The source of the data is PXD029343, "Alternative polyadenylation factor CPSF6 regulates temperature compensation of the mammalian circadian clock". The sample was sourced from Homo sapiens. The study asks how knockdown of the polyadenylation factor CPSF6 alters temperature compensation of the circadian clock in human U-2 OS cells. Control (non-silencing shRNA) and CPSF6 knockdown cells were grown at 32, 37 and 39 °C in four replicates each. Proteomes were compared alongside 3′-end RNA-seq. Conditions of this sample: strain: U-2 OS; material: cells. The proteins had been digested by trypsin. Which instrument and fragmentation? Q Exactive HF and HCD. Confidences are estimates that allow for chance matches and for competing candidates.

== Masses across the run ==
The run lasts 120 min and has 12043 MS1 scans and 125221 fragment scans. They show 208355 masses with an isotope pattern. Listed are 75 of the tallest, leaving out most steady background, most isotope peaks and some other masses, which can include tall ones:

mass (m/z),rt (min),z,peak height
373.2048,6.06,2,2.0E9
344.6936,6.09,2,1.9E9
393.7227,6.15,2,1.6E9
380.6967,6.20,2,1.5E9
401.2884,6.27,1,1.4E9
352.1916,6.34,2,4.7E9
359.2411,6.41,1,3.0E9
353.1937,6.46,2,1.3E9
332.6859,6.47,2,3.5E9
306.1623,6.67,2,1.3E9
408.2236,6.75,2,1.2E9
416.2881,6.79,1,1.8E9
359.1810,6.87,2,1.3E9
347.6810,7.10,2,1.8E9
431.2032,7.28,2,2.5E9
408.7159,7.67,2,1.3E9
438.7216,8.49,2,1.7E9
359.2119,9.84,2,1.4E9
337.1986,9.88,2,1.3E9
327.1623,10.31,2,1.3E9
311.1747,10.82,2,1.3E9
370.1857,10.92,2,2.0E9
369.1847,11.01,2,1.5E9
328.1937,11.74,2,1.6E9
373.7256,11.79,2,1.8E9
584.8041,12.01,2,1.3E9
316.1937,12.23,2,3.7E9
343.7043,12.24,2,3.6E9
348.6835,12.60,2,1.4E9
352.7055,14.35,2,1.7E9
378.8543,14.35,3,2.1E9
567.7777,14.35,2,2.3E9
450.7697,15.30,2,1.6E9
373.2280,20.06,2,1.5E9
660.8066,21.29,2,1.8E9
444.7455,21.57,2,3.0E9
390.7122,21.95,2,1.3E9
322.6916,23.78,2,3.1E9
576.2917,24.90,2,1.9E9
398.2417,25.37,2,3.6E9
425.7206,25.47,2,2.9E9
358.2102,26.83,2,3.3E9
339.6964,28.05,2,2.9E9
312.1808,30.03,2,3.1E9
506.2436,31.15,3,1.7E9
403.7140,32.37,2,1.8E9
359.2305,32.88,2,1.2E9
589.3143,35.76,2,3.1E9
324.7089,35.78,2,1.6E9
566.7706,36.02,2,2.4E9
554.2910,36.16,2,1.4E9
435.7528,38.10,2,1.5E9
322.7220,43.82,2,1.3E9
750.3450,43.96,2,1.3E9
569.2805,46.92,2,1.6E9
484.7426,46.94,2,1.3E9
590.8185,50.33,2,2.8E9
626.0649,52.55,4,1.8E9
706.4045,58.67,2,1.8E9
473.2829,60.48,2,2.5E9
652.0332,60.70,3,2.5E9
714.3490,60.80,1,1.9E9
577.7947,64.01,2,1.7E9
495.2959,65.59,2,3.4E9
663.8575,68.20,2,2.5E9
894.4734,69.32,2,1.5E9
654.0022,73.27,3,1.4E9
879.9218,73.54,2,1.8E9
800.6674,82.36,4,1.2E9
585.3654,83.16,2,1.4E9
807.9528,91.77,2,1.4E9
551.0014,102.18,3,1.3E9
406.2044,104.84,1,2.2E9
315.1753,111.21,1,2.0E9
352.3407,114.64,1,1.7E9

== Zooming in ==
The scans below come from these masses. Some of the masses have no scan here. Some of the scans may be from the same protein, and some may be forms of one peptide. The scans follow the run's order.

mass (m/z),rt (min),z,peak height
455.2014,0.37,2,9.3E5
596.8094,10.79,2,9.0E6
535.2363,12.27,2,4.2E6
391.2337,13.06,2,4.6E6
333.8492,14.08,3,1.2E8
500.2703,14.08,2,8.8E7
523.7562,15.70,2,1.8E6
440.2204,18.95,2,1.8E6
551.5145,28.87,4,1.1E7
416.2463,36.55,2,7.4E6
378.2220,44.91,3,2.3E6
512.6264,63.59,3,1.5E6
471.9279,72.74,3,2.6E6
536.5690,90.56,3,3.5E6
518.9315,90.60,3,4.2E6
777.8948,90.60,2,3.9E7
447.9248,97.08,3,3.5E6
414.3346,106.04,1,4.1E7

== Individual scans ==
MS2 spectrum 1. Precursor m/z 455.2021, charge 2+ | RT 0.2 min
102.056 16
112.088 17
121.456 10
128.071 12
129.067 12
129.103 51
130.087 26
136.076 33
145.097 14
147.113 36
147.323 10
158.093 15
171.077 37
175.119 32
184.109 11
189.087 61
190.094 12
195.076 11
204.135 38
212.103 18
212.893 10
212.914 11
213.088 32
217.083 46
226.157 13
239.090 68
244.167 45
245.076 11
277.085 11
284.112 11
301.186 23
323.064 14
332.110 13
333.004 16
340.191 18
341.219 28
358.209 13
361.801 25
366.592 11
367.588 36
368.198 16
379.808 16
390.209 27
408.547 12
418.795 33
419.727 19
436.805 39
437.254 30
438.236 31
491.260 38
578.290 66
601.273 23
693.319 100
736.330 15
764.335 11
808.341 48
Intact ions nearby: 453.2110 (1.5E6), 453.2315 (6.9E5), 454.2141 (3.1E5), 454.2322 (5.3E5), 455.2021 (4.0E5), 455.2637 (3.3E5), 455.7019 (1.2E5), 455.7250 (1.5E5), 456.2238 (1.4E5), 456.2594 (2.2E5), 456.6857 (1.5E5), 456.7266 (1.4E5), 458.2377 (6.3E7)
Suggested sequence: TDDSTSGAR
Posterior probability: 99%
Other candidates: n/a
Peak labels: 112.09 [imm. R-NH3] | 158.09 [y1-NH3+] | 175.12 [y1+] | 189.09 [a2+] | 217.08 [b2+] | 332.11 [b3+] | 390.21 [y4+] | 491.26 [y5+] | 578.29 [y6+] | 693.32 [y7+] | 808.34 [y8+]

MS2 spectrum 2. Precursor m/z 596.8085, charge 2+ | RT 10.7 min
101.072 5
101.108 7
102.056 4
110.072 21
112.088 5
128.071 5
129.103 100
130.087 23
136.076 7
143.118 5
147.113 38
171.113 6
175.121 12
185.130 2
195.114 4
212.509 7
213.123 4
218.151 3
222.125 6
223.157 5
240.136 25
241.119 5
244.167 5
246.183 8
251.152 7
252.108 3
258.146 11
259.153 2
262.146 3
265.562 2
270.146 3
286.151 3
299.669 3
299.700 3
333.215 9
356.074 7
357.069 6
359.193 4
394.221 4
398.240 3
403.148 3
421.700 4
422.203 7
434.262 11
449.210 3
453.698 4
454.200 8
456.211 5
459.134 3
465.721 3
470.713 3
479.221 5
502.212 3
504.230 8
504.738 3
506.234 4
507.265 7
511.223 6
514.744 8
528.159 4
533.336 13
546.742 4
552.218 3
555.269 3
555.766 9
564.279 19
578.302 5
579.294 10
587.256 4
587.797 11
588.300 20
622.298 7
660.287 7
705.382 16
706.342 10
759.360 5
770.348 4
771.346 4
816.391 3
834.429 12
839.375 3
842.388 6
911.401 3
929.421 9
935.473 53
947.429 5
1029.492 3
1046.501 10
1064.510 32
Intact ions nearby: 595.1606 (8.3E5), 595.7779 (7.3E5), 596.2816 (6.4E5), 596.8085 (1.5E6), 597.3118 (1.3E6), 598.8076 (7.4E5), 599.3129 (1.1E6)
Suggested sequence: KETEGDVTSVK
Posterior probability: 99%
Other candidates: n/a
Peak labels: 101.11 [a1+] | 102.06 [imm. E] | 129.10 [y1-H2O+] | 130.09 [y1-NH3+] | 147.11 [y1+] | 240.14 [b2-H2O+] | 241.12 [b2-NH3+] | 246.18 [y2+] | 258.15 [b2+] | 333.22 [y3+] | 359.19 [b3+] | 403.15 [int. TEGD] | 421.70 [b8-H2O++] | 434.26 [y4+] | 514.74 [b10-H2O++] | 533.34 [y5+] | 587.80 [p-H2O++] | 588.30 [p-NH3++] | 660.29 [b6+] | 705.38 [y7+] | 759.36 [b7+] | 834.43 [y8+] | 842.39 [b8-H2O+] | 929.42 [b9-H2O+] | 935.47 [y9+] | 947.43 [b9+] | 1046.50 [b10+] | 1064.51 [y10+]

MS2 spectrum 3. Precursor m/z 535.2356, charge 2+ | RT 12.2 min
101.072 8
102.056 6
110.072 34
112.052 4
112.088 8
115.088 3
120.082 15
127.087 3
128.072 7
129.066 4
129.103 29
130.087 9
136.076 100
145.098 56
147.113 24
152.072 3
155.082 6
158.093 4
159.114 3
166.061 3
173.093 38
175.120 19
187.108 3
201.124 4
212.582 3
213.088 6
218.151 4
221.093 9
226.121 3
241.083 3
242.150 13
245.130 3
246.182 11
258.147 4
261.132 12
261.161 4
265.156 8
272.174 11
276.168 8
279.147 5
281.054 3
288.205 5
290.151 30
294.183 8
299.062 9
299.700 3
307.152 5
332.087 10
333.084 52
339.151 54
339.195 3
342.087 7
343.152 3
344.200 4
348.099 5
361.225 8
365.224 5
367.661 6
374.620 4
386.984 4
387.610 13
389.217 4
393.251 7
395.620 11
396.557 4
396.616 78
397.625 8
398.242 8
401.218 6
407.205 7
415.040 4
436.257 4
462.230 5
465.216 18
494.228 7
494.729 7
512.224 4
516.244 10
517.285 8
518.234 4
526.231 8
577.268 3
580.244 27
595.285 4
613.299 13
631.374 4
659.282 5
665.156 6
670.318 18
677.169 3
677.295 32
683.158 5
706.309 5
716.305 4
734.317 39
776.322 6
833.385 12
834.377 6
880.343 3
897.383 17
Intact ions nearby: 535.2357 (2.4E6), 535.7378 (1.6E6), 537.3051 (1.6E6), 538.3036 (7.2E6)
Suggested sequence: TAYGPN(deam)GM(ox)NK
Posterior probability: 99%
Other candidates: n/a
Peak labels: 129.10 [y1-H2O+] | 130.09 [y1-NH3+] | 136.08 [imm. Y] | 145.10 [a2+] | 147.11 [y1+] | 155.08 [b2-H2O+] | 173.09 [b2+] | 307.15 [y6-CH4SO++] | 339.15 [y6++] | 367.66 [y7++] | 401.22 [y4-CH4SO+] | 465.22 [y4+] | 516.24 [y5-CH4SO+] | 526.23 [p-H2O++] | 580.24 [y5+] | 613.30 [y6-CH4SO+] | 670.32 [y7-CH4SO+] | 677.30 [y6+] | 734.32 [y7+] | 833.39 [y8-CH4SO+] | 897.38 [y8+]

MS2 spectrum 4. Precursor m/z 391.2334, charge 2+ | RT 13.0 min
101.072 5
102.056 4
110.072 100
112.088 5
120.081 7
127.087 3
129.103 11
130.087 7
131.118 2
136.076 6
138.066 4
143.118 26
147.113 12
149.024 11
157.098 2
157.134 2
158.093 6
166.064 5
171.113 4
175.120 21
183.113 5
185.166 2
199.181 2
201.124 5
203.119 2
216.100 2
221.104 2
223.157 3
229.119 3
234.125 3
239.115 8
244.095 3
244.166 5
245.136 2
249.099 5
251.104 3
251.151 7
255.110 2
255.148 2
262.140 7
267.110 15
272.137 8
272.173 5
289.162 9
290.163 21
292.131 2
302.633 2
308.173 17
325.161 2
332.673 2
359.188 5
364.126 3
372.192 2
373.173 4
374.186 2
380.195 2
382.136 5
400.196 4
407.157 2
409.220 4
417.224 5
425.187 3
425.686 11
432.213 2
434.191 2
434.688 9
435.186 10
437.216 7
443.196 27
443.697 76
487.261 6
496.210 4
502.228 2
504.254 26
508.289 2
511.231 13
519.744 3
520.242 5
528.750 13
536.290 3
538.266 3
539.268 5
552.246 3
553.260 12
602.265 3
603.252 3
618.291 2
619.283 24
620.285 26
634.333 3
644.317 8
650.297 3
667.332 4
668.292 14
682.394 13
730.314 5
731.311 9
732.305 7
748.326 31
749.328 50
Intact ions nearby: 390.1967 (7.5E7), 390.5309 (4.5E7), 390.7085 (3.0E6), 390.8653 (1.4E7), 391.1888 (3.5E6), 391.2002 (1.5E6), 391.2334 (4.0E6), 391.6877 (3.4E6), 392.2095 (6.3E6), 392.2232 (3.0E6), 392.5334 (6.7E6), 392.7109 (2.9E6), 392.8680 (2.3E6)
Suggested sequence: VGEIHVK
Posterior probability: 95%
Other candidates: n/a
Peak labels: 102.06 [imm. E] | 110.07 [imm. H] | 129.10 [a2+] | 130.09 [y1-NH3+] | 147.11 [y1+] | 157.10 [b2+] | 508.29 [a5+] | 536.29 [b5+] | 682.39 [y6+]

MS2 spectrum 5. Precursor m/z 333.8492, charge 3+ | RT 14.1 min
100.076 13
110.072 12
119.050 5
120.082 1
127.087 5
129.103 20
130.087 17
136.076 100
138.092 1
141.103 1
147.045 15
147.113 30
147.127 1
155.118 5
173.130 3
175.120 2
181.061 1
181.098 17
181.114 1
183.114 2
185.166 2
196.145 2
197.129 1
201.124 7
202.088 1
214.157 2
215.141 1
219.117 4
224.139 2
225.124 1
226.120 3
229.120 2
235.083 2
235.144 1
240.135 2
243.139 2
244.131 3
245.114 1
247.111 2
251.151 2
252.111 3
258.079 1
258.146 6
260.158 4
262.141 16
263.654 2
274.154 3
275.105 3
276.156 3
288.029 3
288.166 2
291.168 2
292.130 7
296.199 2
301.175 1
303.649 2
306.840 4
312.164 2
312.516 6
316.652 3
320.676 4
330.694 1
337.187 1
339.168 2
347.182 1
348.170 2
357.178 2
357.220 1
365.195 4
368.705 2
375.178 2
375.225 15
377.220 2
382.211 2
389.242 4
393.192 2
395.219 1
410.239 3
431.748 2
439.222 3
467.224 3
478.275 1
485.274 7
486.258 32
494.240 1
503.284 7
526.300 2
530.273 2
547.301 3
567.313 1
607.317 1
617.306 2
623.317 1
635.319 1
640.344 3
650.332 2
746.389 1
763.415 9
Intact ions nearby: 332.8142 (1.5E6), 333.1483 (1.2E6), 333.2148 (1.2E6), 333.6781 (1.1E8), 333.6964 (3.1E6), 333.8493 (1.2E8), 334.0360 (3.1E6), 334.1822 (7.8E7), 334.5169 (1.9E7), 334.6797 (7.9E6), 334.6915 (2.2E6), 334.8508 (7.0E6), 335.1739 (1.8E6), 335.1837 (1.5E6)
Suggested sequence: M(ox)VINHLEK
Posterior probability: 99%
Other candidates: n/a
Peak labels: 110.07 [imm. H] | 129.10 [y1-H2O+] | 130.09 [y1-NH3+] | 147.11 [y1+] | 183.11 [b2-CH4SO+] | 219.12 [a2+] | 247.11 [b2+] | 258.15 [y2-H2O+] | 263.65 [y4++] | 276.16 [y2+] | 296.20 [b3-CH4SO+] | 312.16 [y5-NH3++] | 312.52 [p-CH4SO+++] | 320.68 [y5++] | 368.71 [y6-NH3++] | 377.22 [y6++] | 389.24 [y3+] | 410.24 [b4-CH4SO+] | 526.30 [y4+] | 547.30 [b5-CH4SO+] | 623.32 [y5-NH3+] | 640.34 [y5+]

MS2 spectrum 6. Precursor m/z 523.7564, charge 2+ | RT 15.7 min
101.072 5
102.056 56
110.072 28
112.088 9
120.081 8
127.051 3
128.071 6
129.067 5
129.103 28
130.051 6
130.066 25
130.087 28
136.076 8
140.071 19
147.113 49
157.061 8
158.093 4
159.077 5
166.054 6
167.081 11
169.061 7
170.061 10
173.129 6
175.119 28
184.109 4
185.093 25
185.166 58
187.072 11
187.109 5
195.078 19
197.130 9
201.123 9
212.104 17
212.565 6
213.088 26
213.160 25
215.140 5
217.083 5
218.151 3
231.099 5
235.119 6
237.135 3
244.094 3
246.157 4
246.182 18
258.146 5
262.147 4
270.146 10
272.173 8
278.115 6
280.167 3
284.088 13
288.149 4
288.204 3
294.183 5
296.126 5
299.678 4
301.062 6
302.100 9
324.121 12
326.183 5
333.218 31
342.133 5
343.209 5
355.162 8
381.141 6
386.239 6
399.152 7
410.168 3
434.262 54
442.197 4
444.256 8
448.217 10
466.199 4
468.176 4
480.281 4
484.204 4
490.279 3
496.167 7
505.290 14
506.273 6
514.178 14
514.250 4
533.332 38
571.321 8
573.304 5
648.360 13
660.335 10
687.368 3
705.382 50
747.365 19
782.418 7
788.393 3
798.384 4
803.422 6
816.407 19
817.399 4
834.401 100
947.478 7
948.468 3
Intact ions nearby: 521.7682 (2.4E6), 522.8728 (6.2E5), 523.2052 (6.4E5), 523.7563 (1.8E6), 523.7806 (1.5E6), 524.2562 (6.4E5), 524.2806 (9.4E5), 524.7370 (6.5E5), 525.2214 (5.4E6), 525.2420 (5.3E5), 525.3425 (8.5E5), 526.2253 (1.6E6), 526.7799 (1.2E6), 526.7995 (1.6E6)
Suggested sequence: ET(-h2o)EGDVTSVK
Posterior probability: 50%
Other candidates: E(-h2o)TEGDVTSVK (prob. 25%); ETE(-h2o)GDVTSVK (prob. 15%)
The doubt is over which residue is modified.
Peak labels (top candidate): 102.06 [a1+] | 129.10 [y1-H2O+] | 130.09 [y1-NH3+] | 147.11 [y1+] | 185.09 [a2+] | 195.08 [b2-H2O+] | 213.09 [b2+] | 246.18 [y2+] | 284.09 [int. EGD-H2O] | 302.10 [int. EGD] | 324.12 [b3-H2O+] | 333.22 [y3+] | 342.13 [b3+] | 381.14 [b4-H2O+] | 399.15 [b4+] | 434.26 [y4+] | 496.17 [b5-H2O+] | 514.18 [b5+] | 533.33 [y5+] | 648.36 [y6+] | 687.37 [y7-H2O+] | 705.38 [y7+] | 816.41 [y8-H2O+] | 817.40 [y8-NH3+]

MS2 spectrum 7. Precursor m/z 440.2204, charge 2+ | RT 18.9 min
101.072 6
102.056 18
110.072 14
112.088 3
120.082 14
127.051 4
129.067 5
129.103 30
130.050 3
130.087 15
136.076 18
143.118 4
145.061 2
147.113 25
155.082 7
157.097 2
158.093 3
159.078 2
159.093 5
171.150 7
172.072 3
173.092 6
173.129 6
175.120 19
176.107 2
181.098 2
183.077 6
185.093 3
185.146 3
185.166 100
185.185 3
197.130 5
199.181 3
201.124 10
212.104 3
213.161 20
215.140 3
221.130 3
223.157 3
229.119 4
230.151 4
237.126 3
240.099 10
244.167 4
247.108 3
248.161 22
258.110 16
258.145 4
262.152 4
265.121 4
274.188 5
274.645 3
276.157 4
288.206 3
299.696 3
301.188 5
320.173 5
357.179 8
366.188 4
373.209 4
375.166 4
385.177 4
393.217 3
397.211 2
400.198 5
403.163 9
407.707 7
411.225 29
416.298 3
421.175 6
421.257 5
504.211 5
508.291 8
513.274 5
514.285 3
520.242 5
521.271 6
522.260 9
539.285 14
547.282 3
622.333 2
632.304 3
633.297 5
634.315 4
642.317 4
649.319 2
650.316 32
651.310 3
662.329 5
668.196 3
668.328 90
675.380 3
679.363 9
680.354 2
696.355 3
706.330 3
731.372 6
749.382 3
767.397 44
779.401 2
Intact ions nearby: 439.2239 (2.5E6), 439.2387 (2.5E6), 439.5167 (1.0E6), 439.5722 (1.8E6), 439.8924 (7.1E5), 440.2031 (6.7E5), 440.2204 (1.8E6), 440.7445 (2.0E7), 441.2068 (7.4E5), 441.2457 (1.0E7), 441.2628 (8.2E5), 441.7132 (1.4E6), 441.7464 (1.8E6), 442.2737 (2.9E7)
Suggested sequence: EAGNSFVR
Posterior probability: 90%
Other candidates: n/a
Peak labels: 102.06 [a1+] | 112.09 [imm. R-NH3] | 120.08 [imm. F] | 158.09 [y1-NH3+] | 173.09 [a2+] | 175.12 [y1+] | 183.08 [b2-H2O+] | 240.10 [b3-H2O+] | 258.11 [b3+] | 274.19 [y2+] | 421.26 [y3+] | 508.29 [y4+] | 622.33 [y5+] | 662.33 [y6-NH3+] | 679.36 [y6+]

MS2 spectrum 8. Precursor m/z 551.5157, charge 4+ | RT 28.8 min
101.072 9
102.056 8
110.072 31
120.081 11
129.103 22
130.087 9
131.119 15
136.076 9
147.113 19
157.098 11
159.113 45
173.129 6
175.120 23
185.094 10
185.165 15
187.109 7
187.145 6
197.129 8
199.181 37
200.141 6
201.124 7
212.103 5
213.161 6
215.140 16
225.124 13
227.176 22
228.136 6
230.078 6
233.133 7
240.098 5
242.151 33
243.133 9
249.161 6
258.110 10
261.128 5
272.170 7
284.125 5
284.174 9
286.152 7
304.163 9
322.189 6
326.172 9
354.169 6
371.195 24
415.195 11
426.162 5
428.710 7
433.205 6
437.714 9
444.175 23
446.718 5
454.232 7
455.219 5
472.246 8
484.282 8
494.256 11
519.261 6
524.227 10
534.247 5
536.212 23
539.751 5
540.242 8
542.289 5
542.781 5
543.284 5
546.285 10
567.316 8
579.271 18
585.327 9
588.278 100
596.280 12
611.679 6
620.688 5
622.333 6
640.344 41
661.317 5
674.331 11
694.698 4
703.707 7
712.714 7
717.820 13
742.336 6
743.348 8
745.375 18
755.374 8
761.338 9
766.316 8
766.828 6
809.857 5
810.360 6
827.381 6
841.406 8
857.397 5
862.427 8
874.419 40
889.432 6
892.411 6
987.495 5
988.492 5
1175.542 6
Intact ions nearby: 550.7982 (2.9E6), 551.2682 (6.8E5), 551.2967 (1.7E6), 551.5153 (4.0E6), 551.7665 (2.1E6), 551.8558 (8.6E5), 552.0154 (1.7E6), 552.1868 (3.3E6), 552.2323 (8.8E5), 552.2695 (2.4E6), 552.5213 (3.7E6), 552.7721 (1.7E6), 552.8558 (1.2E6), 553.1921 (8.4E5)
Suggested sequence: not identified

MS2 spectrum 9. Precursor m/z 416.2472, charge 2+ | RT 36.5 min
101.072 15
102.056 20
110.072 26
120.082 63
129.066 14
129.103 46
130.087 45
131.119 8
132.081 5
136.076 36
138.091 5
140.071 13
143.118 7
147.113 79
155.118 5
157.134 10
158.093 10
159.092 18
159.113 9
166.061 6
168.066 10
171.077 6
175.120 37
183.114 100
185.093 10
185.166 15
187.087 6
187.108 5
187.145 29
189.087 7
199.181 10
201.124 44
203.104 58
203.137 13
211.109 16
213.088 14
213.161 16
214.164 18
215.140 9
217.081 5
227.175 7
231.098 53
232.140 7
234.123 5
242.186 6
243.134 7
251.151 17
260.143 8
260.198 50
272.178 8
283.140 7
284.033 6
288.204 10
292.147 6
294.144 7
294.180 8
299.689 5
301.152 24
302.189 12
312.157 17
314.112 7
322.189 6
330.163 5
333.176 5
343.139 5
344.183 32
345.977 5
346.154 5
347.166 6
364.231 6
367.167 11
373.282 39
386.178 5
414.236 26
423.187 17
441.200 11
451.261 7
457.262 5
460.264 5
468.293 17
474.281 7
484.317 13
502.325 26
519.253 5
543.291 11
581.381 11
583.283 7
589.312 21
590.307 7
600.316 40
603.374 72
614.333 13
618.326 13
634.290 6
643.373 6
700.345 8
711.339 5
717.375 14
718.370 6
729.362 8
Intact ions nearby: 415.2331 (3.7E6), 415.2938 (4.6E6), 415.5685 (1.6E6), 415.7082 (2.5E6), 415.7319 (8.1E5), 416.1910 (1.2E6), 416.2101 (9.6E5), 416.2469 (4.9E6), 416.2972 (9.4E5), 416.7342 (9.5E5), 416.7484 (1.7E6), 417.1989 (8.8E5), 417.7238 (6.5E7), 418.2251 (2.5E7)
Suggested sequence: EVTELIK
Posterior probability: 95%
Other candidates: n/a
Peak labels: 102.06 [a1+] | 129.10 [y1-H2O+] | 130.09 [y1-NH3+] | 147.11 [y1+] | 201.12 [a2+] | 211.11 [b2-H2O+] | 242.19 [y2-H2O+] | 260.20 [y2+] | 302.19 [y5++] | 312.16 [b3-H2O+] | 330.16 [b3+] | 344.18 [int. TEL] | 373.28 [y3+] | 441.20 [b4-H2O+] | 484.32 [y4-H2O+] | 502.33 [y4+] | 603.37 [y5+]

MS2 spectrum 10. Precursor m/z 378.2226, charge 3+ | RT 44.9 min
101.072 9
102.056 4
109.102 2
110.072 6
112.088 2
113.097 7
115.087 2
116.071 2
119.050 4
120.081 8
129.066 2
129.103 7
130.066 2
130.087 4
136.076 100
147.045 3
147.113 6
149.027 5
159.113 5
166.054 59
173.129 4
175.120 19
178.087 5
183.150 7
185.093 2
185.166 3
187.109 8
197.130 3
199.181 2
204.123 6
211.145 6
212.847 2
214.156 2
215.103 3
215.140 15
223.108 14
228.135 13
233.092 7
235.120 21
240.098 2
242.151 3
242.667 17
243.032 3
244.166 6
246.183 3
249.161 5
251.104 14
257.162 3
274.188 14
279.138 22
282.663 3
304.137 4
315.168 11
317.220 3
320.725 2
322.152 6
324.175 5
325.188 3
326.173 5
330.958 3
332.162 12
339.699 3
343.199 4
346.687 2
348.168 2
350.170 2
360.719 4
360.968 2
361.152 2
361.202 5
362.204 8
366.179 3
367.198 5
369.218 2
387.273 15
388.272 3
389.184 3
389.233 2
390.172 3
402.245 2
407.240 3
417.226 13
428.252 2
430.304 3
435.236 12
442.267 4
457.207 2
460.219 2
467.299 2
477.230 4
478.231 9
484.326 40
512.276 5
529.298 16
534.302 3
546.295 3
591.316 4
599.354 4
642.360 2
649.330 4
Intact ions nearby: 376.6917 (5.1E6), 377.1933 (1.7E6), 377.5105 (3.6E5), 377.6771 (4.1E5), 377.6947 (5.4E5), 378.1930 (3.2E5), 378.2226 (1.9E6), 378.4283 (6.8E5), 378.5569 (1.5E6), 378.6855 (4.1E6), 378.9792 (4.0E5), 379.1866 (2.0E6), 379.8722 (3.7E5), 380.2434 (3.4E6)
Suggested sequence: PHSIVDPLVR
Posterior probability: 99%
Other candidates: n/a
Peak labels: 110.07 [imm. H] | 112.09 [imm. R-NH3] | 175.12 [y1+] | 235.12 [b2+] | 242.67 [y4++] | 257.16 [y2-NH3+] | 274.19 [y2+] | 322.15 [b3+] | 326.17 [int. DPL] | 387.27 [y3+] | 407.24 [a4+] | 417.23 [b4-H2O+] | 435.24 [b4+] | 467.30 [y4-NH3+] | 484.33 [y4+] | 534.30 [b5+] | 599.35 [y5+] | 649.33 [b6+]

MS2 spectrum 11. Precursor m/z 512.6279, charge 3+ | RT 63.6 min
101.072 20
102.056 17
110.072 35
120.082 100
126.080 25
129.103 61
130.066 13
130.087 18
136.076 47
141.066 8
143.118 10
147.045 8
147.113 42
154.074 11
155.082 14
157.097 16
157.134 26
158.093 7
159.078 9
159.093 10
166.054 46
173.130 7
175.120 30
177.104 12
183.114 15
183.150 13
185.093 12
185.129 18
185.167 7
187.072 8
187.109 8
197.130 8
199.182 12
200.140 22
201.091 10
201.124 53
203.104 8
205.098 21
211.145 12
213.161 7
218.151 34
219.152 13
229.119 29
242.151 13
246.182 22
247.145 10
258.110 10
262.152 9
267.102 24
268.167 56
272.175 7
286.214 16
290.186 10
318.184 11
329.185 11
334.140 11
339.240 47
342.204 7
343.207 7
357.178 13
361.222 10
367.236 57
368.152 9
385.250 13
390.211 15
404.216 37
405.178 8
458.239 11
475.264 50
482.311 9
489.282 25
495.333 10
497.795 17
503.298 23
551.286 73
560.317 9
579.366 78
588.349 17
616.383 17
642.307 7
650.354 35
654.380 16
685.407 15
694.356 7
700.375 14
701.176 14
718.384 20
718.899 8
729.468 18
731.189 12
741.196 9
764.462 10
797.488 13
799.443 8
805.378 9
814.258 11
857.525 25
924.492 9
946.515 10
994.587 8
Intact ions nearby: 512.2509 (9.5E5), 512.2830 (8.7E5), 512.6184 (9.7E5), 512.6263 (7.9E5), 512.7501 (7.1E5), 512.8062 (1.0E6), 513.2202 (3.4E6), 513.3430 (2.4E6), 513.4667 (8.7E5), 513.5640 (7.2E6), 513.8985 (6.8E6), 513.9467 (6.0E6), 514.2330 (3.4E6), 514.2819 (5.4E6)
Suggested sequence: VEAELHQLLLASGR
Posterior probability: 99%
Other candidates: n/a
Peak labels: 101.07 [imm. Q] | 102.06 [imm. E] | 110.07 [imm. H] | 158.09 [y1-NH3+] | 175.12 [y1+] | 201.12 [a2+] | 229.12 [b2+] | 390.21 [y4+] | 489.28 [y9-NH3++] | 497.80 [y9++] | 503.30 [y5+] | 616.38 [y6+] | 654.38 [y12++] | 718.90 [y13++] | 729.47 [y7+] | 857.53 [y8+] | 994.59 [y9+]

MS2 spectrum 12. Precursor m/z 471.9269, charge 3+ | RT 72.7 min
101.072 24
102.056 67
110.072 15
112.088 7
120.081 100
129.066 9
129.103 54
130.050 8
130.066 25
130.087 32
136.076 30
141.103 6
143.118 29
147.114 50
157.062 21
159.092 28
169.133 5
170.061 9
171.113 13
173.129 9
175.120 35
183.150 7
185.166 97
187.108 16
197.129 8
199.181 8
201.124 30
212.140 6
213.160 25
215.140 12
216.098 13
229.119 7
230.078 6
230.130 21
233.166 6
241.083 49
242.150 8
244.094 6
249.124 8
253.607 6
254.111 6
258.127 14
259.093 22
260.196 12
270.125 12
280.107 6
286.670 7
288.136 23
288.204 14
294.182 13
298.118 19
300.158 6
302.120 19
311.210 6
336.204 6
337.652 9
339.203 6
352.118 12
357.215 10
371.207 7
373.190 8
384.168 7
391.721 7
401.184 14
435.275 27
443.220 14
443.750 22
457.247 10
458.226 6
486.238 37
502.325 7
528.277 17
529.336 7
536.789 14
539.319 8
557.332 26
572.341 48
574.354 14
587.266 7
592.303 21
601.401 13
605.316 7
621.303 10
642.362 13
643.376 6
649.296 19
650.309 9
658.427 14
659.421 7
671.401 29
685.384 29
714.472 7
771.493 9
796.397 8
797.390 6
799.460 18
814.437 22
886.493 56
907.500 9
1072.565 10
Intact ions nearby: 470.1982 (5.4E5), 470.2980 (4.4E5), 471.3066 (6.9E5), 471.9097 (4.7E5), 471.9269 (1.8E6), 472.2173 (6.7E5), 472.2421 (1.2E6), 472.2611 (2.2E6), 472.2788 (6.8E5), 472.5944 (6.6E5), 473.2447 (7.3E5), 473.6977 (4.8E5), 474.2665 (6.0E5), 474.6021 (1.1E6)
Suggested sequence: VIEWSQVHFLR
Posterior probability: 99%
Other candidates: n/a
Peak labels: 101.07 [imm. Q] | 102.06 [imm. E] | 110.07 [imm. H] | 112.09 [imm. R-NH3] | 120.08 [imm. F] | 159.09 [imm. W] | 175.12 [y1+] | 185.17 [a2+] | 213.16 [b2+] | 286.67 [y4++] | 288.20 [y2+] | 336.20 [y5++] | 391.72 [y6-NH3++] | 435.28 [y3+] | 443.75 [y7++] | 536.79 [y8++] | 592.30 [y9-H2O++] | 671.40 [y5+] | 799.46 [y6+] | 886.49 [y7+] | 1072.57 [y8+]

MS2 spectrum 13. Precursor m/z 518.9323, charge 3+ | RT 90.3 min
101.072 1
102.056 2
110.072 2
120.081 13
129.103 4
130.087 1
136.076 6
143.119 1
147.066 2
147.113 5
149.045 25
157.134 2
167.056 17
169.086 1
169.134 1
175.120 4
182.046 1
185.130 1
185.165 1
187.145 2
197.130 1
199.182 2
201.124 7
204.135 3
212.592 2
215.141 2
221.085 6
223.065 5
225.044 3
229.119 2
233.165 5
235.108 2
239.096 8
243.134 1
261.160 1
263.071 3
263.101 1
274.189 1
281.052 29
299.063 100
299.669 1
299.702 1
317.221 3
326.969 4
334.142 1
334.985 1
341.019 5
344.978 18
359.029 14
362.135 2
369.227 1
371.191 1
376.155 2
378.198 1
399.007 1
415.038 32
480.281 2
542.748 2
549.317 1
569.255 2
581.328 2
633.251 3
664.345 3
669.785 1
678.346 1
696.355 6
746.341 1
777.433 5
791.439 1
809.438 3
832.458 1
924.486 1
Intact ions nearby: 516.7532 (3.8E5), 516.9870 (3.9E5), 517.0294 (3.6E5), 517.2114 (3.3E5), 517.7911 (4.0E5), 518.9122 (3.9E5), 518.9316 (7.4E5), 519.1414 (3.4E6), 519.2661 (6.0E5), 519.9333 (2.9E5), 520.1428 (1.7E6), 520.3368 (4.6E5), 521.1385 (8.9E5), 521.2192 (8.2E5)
Suggested sequence: DM(ox)LEAGILDTYLGK
Posterior probability: 90%
Other candidates: n/a
Peak labels: 102.06 [imm. E] | 129.10 [y1-H2O+] | 130.09 [y1-NH3+] | 136.08 [imm. Y] | 147.11 [y1+] | 204.14 [y2+] | 263.07 [b2+] | 317.22 [y3+] | 376.16 [b3+] | 480.28 [y4+] | 569.26 [b6-CH4SO+] | 581.33 [y5+] | 633.25 [b6+] | 678.35 [y6-H2O+] | 696.36 [y6+] | 746.34 [b7+] | 791.44 [y7-H2O+] | 809.44 [y7+]

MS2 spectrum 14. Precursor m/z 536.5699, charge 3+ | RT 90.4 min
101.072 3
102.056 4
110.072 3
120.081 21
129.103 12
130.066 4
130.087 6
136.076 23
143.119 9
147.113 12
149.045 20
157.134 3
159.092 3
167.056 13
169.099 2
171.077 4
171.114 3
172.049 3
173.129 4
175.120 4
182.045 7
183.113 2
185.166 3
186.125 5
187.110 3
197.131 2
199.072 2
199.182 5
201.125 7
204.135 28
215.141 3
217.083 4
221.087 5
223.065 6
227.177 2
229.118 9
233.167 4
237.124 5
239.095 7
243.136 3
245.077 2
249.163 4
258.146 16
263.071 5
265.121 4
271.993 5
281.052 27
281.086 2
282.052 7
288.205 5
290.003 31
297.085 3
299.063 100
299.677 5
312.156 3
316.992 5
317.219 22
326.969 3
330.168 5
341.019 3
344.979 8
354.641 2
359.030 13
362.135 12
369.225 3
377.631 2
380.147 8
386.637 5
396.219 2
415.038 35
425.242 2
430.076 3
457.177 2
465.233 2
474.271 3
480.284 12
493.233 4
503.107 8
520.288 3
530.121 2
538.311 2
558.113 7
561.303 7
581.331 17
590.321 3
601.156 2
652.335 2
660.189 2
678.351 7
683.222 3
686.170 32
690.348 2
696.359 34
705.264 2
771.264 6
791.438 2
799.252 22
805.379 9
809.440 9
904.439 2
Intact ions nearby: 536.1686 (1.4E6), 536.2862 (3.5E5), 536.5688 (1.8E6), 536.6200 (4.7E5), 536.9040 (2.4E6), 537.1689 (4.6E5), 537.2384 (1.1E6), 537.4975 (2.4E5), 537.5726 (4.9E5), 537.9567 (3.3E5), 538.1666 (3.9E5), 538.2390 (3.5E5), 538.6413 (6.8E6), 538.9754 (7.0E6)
Against scan 13, the neutral mass is about 52.91 Da heavier. Recurring here: scan 13's y1+, y2+, y3+, y4+, y5+, y6+ and y7+. Moved by the same mass: scan 13's b6+ to 686.17, b7+ to 799.25.
Suggested sequence: DM(ox)LEAGILDTYLGK with an iron(III) ion in place of three protons (+52.911 Da) (unlocalised)
Posterior probability: 90%
Other candidates: n/a
Peak labels: 102.06 [imm. E] | 129.10 [y1-H2O+] | 130.09 [y1-NH3+] | 136.08 [imm. Y] | 147.11 [y1+] | 186.13 [y2-H2O+] | 187.11 [y2-NH3+] | 204.14 [y2+] | 312.16 [int. LDT-H2O] | 317.22 [y3+] | 330.17 [int. LDT] | 362.14 [int. DTY-H2O] | 380.15 [int. DTY] | 396.22 [y7-H2O++] | 480.28 [y4+] | 493.23 [int. LDTY] | 558.11 [b4+] | 581.33 [y5+] | 590.32 [y11++] | 678.35 [y6-H2O+] | 686.17 [b6+] | 696.36 [y6+] | 771.26 [a7+] | 791.44 [y7-H2O+] | 799.25 [b7+] | 809.44 [y7+]

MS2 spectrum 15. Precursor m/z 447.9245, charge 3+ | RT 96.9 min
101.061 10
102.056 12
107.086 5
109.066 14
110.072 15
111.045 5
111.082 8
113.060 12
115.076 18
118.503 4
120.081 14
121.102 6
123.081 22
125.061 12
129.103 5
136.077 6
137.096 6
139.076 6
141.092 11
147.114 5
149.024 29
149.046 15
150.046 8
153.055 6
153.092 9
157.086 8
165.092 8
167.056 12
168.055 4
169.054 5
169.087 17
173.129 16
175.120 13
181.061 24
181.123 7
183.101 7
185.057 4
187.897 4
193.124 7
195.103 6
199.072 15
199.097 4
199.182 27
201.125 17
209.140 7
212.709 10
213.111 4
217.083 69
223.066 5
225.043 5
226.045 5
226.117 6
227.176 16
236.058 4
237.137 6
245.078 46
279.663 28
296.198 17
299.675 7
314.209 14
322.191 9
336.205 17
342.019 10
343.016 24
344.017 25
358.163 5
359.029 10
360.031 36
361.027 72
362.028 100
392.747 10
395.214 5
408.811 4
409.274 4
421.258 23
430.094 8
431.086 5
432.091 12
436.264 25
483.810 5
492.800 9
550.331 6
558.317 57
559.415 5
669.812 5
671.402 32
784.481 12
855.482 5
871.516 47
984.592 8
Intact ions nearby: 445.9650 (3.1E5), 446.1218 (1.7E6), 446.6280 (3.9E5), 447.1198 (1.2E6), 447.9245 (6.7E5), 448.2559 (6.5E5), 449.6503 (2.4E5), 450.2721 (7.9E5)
Suggested sequence: DEILSLIHVFR
Posterior probability: 99%
Other candidates: n/a
Peak labels: 102.06 [imm. E] | 110.07 [imm. H] | 120.08 [imm. F] | 175.12 [y1+] | 217.08 [a2+] | 245.08 [b2+] | 279.66 [y4++] | 296.20 [int. ILS-H2O] | 314.21 [int. ILS] | 322.19 [y2+] | 336.21 [y5++] | 358.16 [b3+] | 392.75 [y6++] | 421.26 [y3+] | 436.26 [y7++] | 492.80 [y8++] | 558.32 [y4+] | 671.40 [y5+] | 784.48 [y6+] | 871.52 [y7+] | 984.59 [y8+]

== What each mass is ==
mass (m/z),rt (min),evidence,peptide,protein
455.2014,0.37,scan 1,TDDSTSGAR,ZC3H11A (or a close relative)
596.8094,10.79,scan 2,KETEGDVTSVK,CCT8
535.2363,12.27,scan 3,TAYGPN(deam)GM(ox)NK,CCT8
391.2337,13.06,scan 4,VGEIHVK,ZC3H11A (or a close relative)
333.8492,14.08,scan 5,M(ox)VINHLEK,CCT8
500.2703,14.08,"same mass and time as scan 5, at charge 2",M(ox)VINHLEK,CCT8
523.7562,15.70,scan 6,ET(-h2o)EGDVTSVK (site uncertain),CCT8
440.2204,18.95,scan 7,EAGNSFVR,PLCD3
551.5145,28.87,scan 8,unknown,-
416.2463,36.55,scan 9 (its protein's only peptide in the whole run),EVTELIK,GTF2A2 (rests on one peptide)
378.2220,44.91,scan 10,PHSIVDPLVR,PLCD3
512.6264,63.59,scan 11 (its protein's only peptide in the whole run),VEAELHQLLLASGR,LRRC14 (rests on one peptide)
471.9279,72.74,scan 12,VIEWSQVHFLR,SCARB2
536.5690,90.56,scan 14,"DM(ox)LEAGILDTYLGK plus an iron(III) ion in place of three protons (+52.911 Da), site not determined",CCT8
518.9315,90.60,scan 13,DM(ox)LEAGILDTYLGK,CCT8
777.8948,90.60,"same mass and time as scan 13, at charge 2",DM(ox)LEAGILDTYLGK,CCT8
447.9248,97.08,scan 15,DEILSLIHVFR,SCARB2
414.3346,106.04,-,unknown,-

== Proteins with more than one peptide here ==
- Scans 1 and 4: 2 peptides of Zinc finger CCCH domain-containing protein 11A (ZC3H11A, O75152). These scans cover residues 353-359 and 388-396 of its 810 residues. Each could also come from a close relative.
- Scans 2, 3, 5, 6, 13 and 14: 5 peptides of T-complex protein 1 subunit theta (CCT8, P50990). These scans cover residues 45-62, 225-235 and 491-504 of its 548 residues.
- Scans 7 and 10: 2 peptides of 1-phosphatidylinositol 4,5-bisphosphate phosphodiesterase delta-3 (PLCD3, Q8N3E9). These scans cover residues 569-576 and 680-689 of its 789 residues.
- Scans 12 and 15: 2 peptides of Lysosome membrane protein 2 (SCARB2, Q14108). These scans cover residues 143-153 and 182-192 of its 478 residues.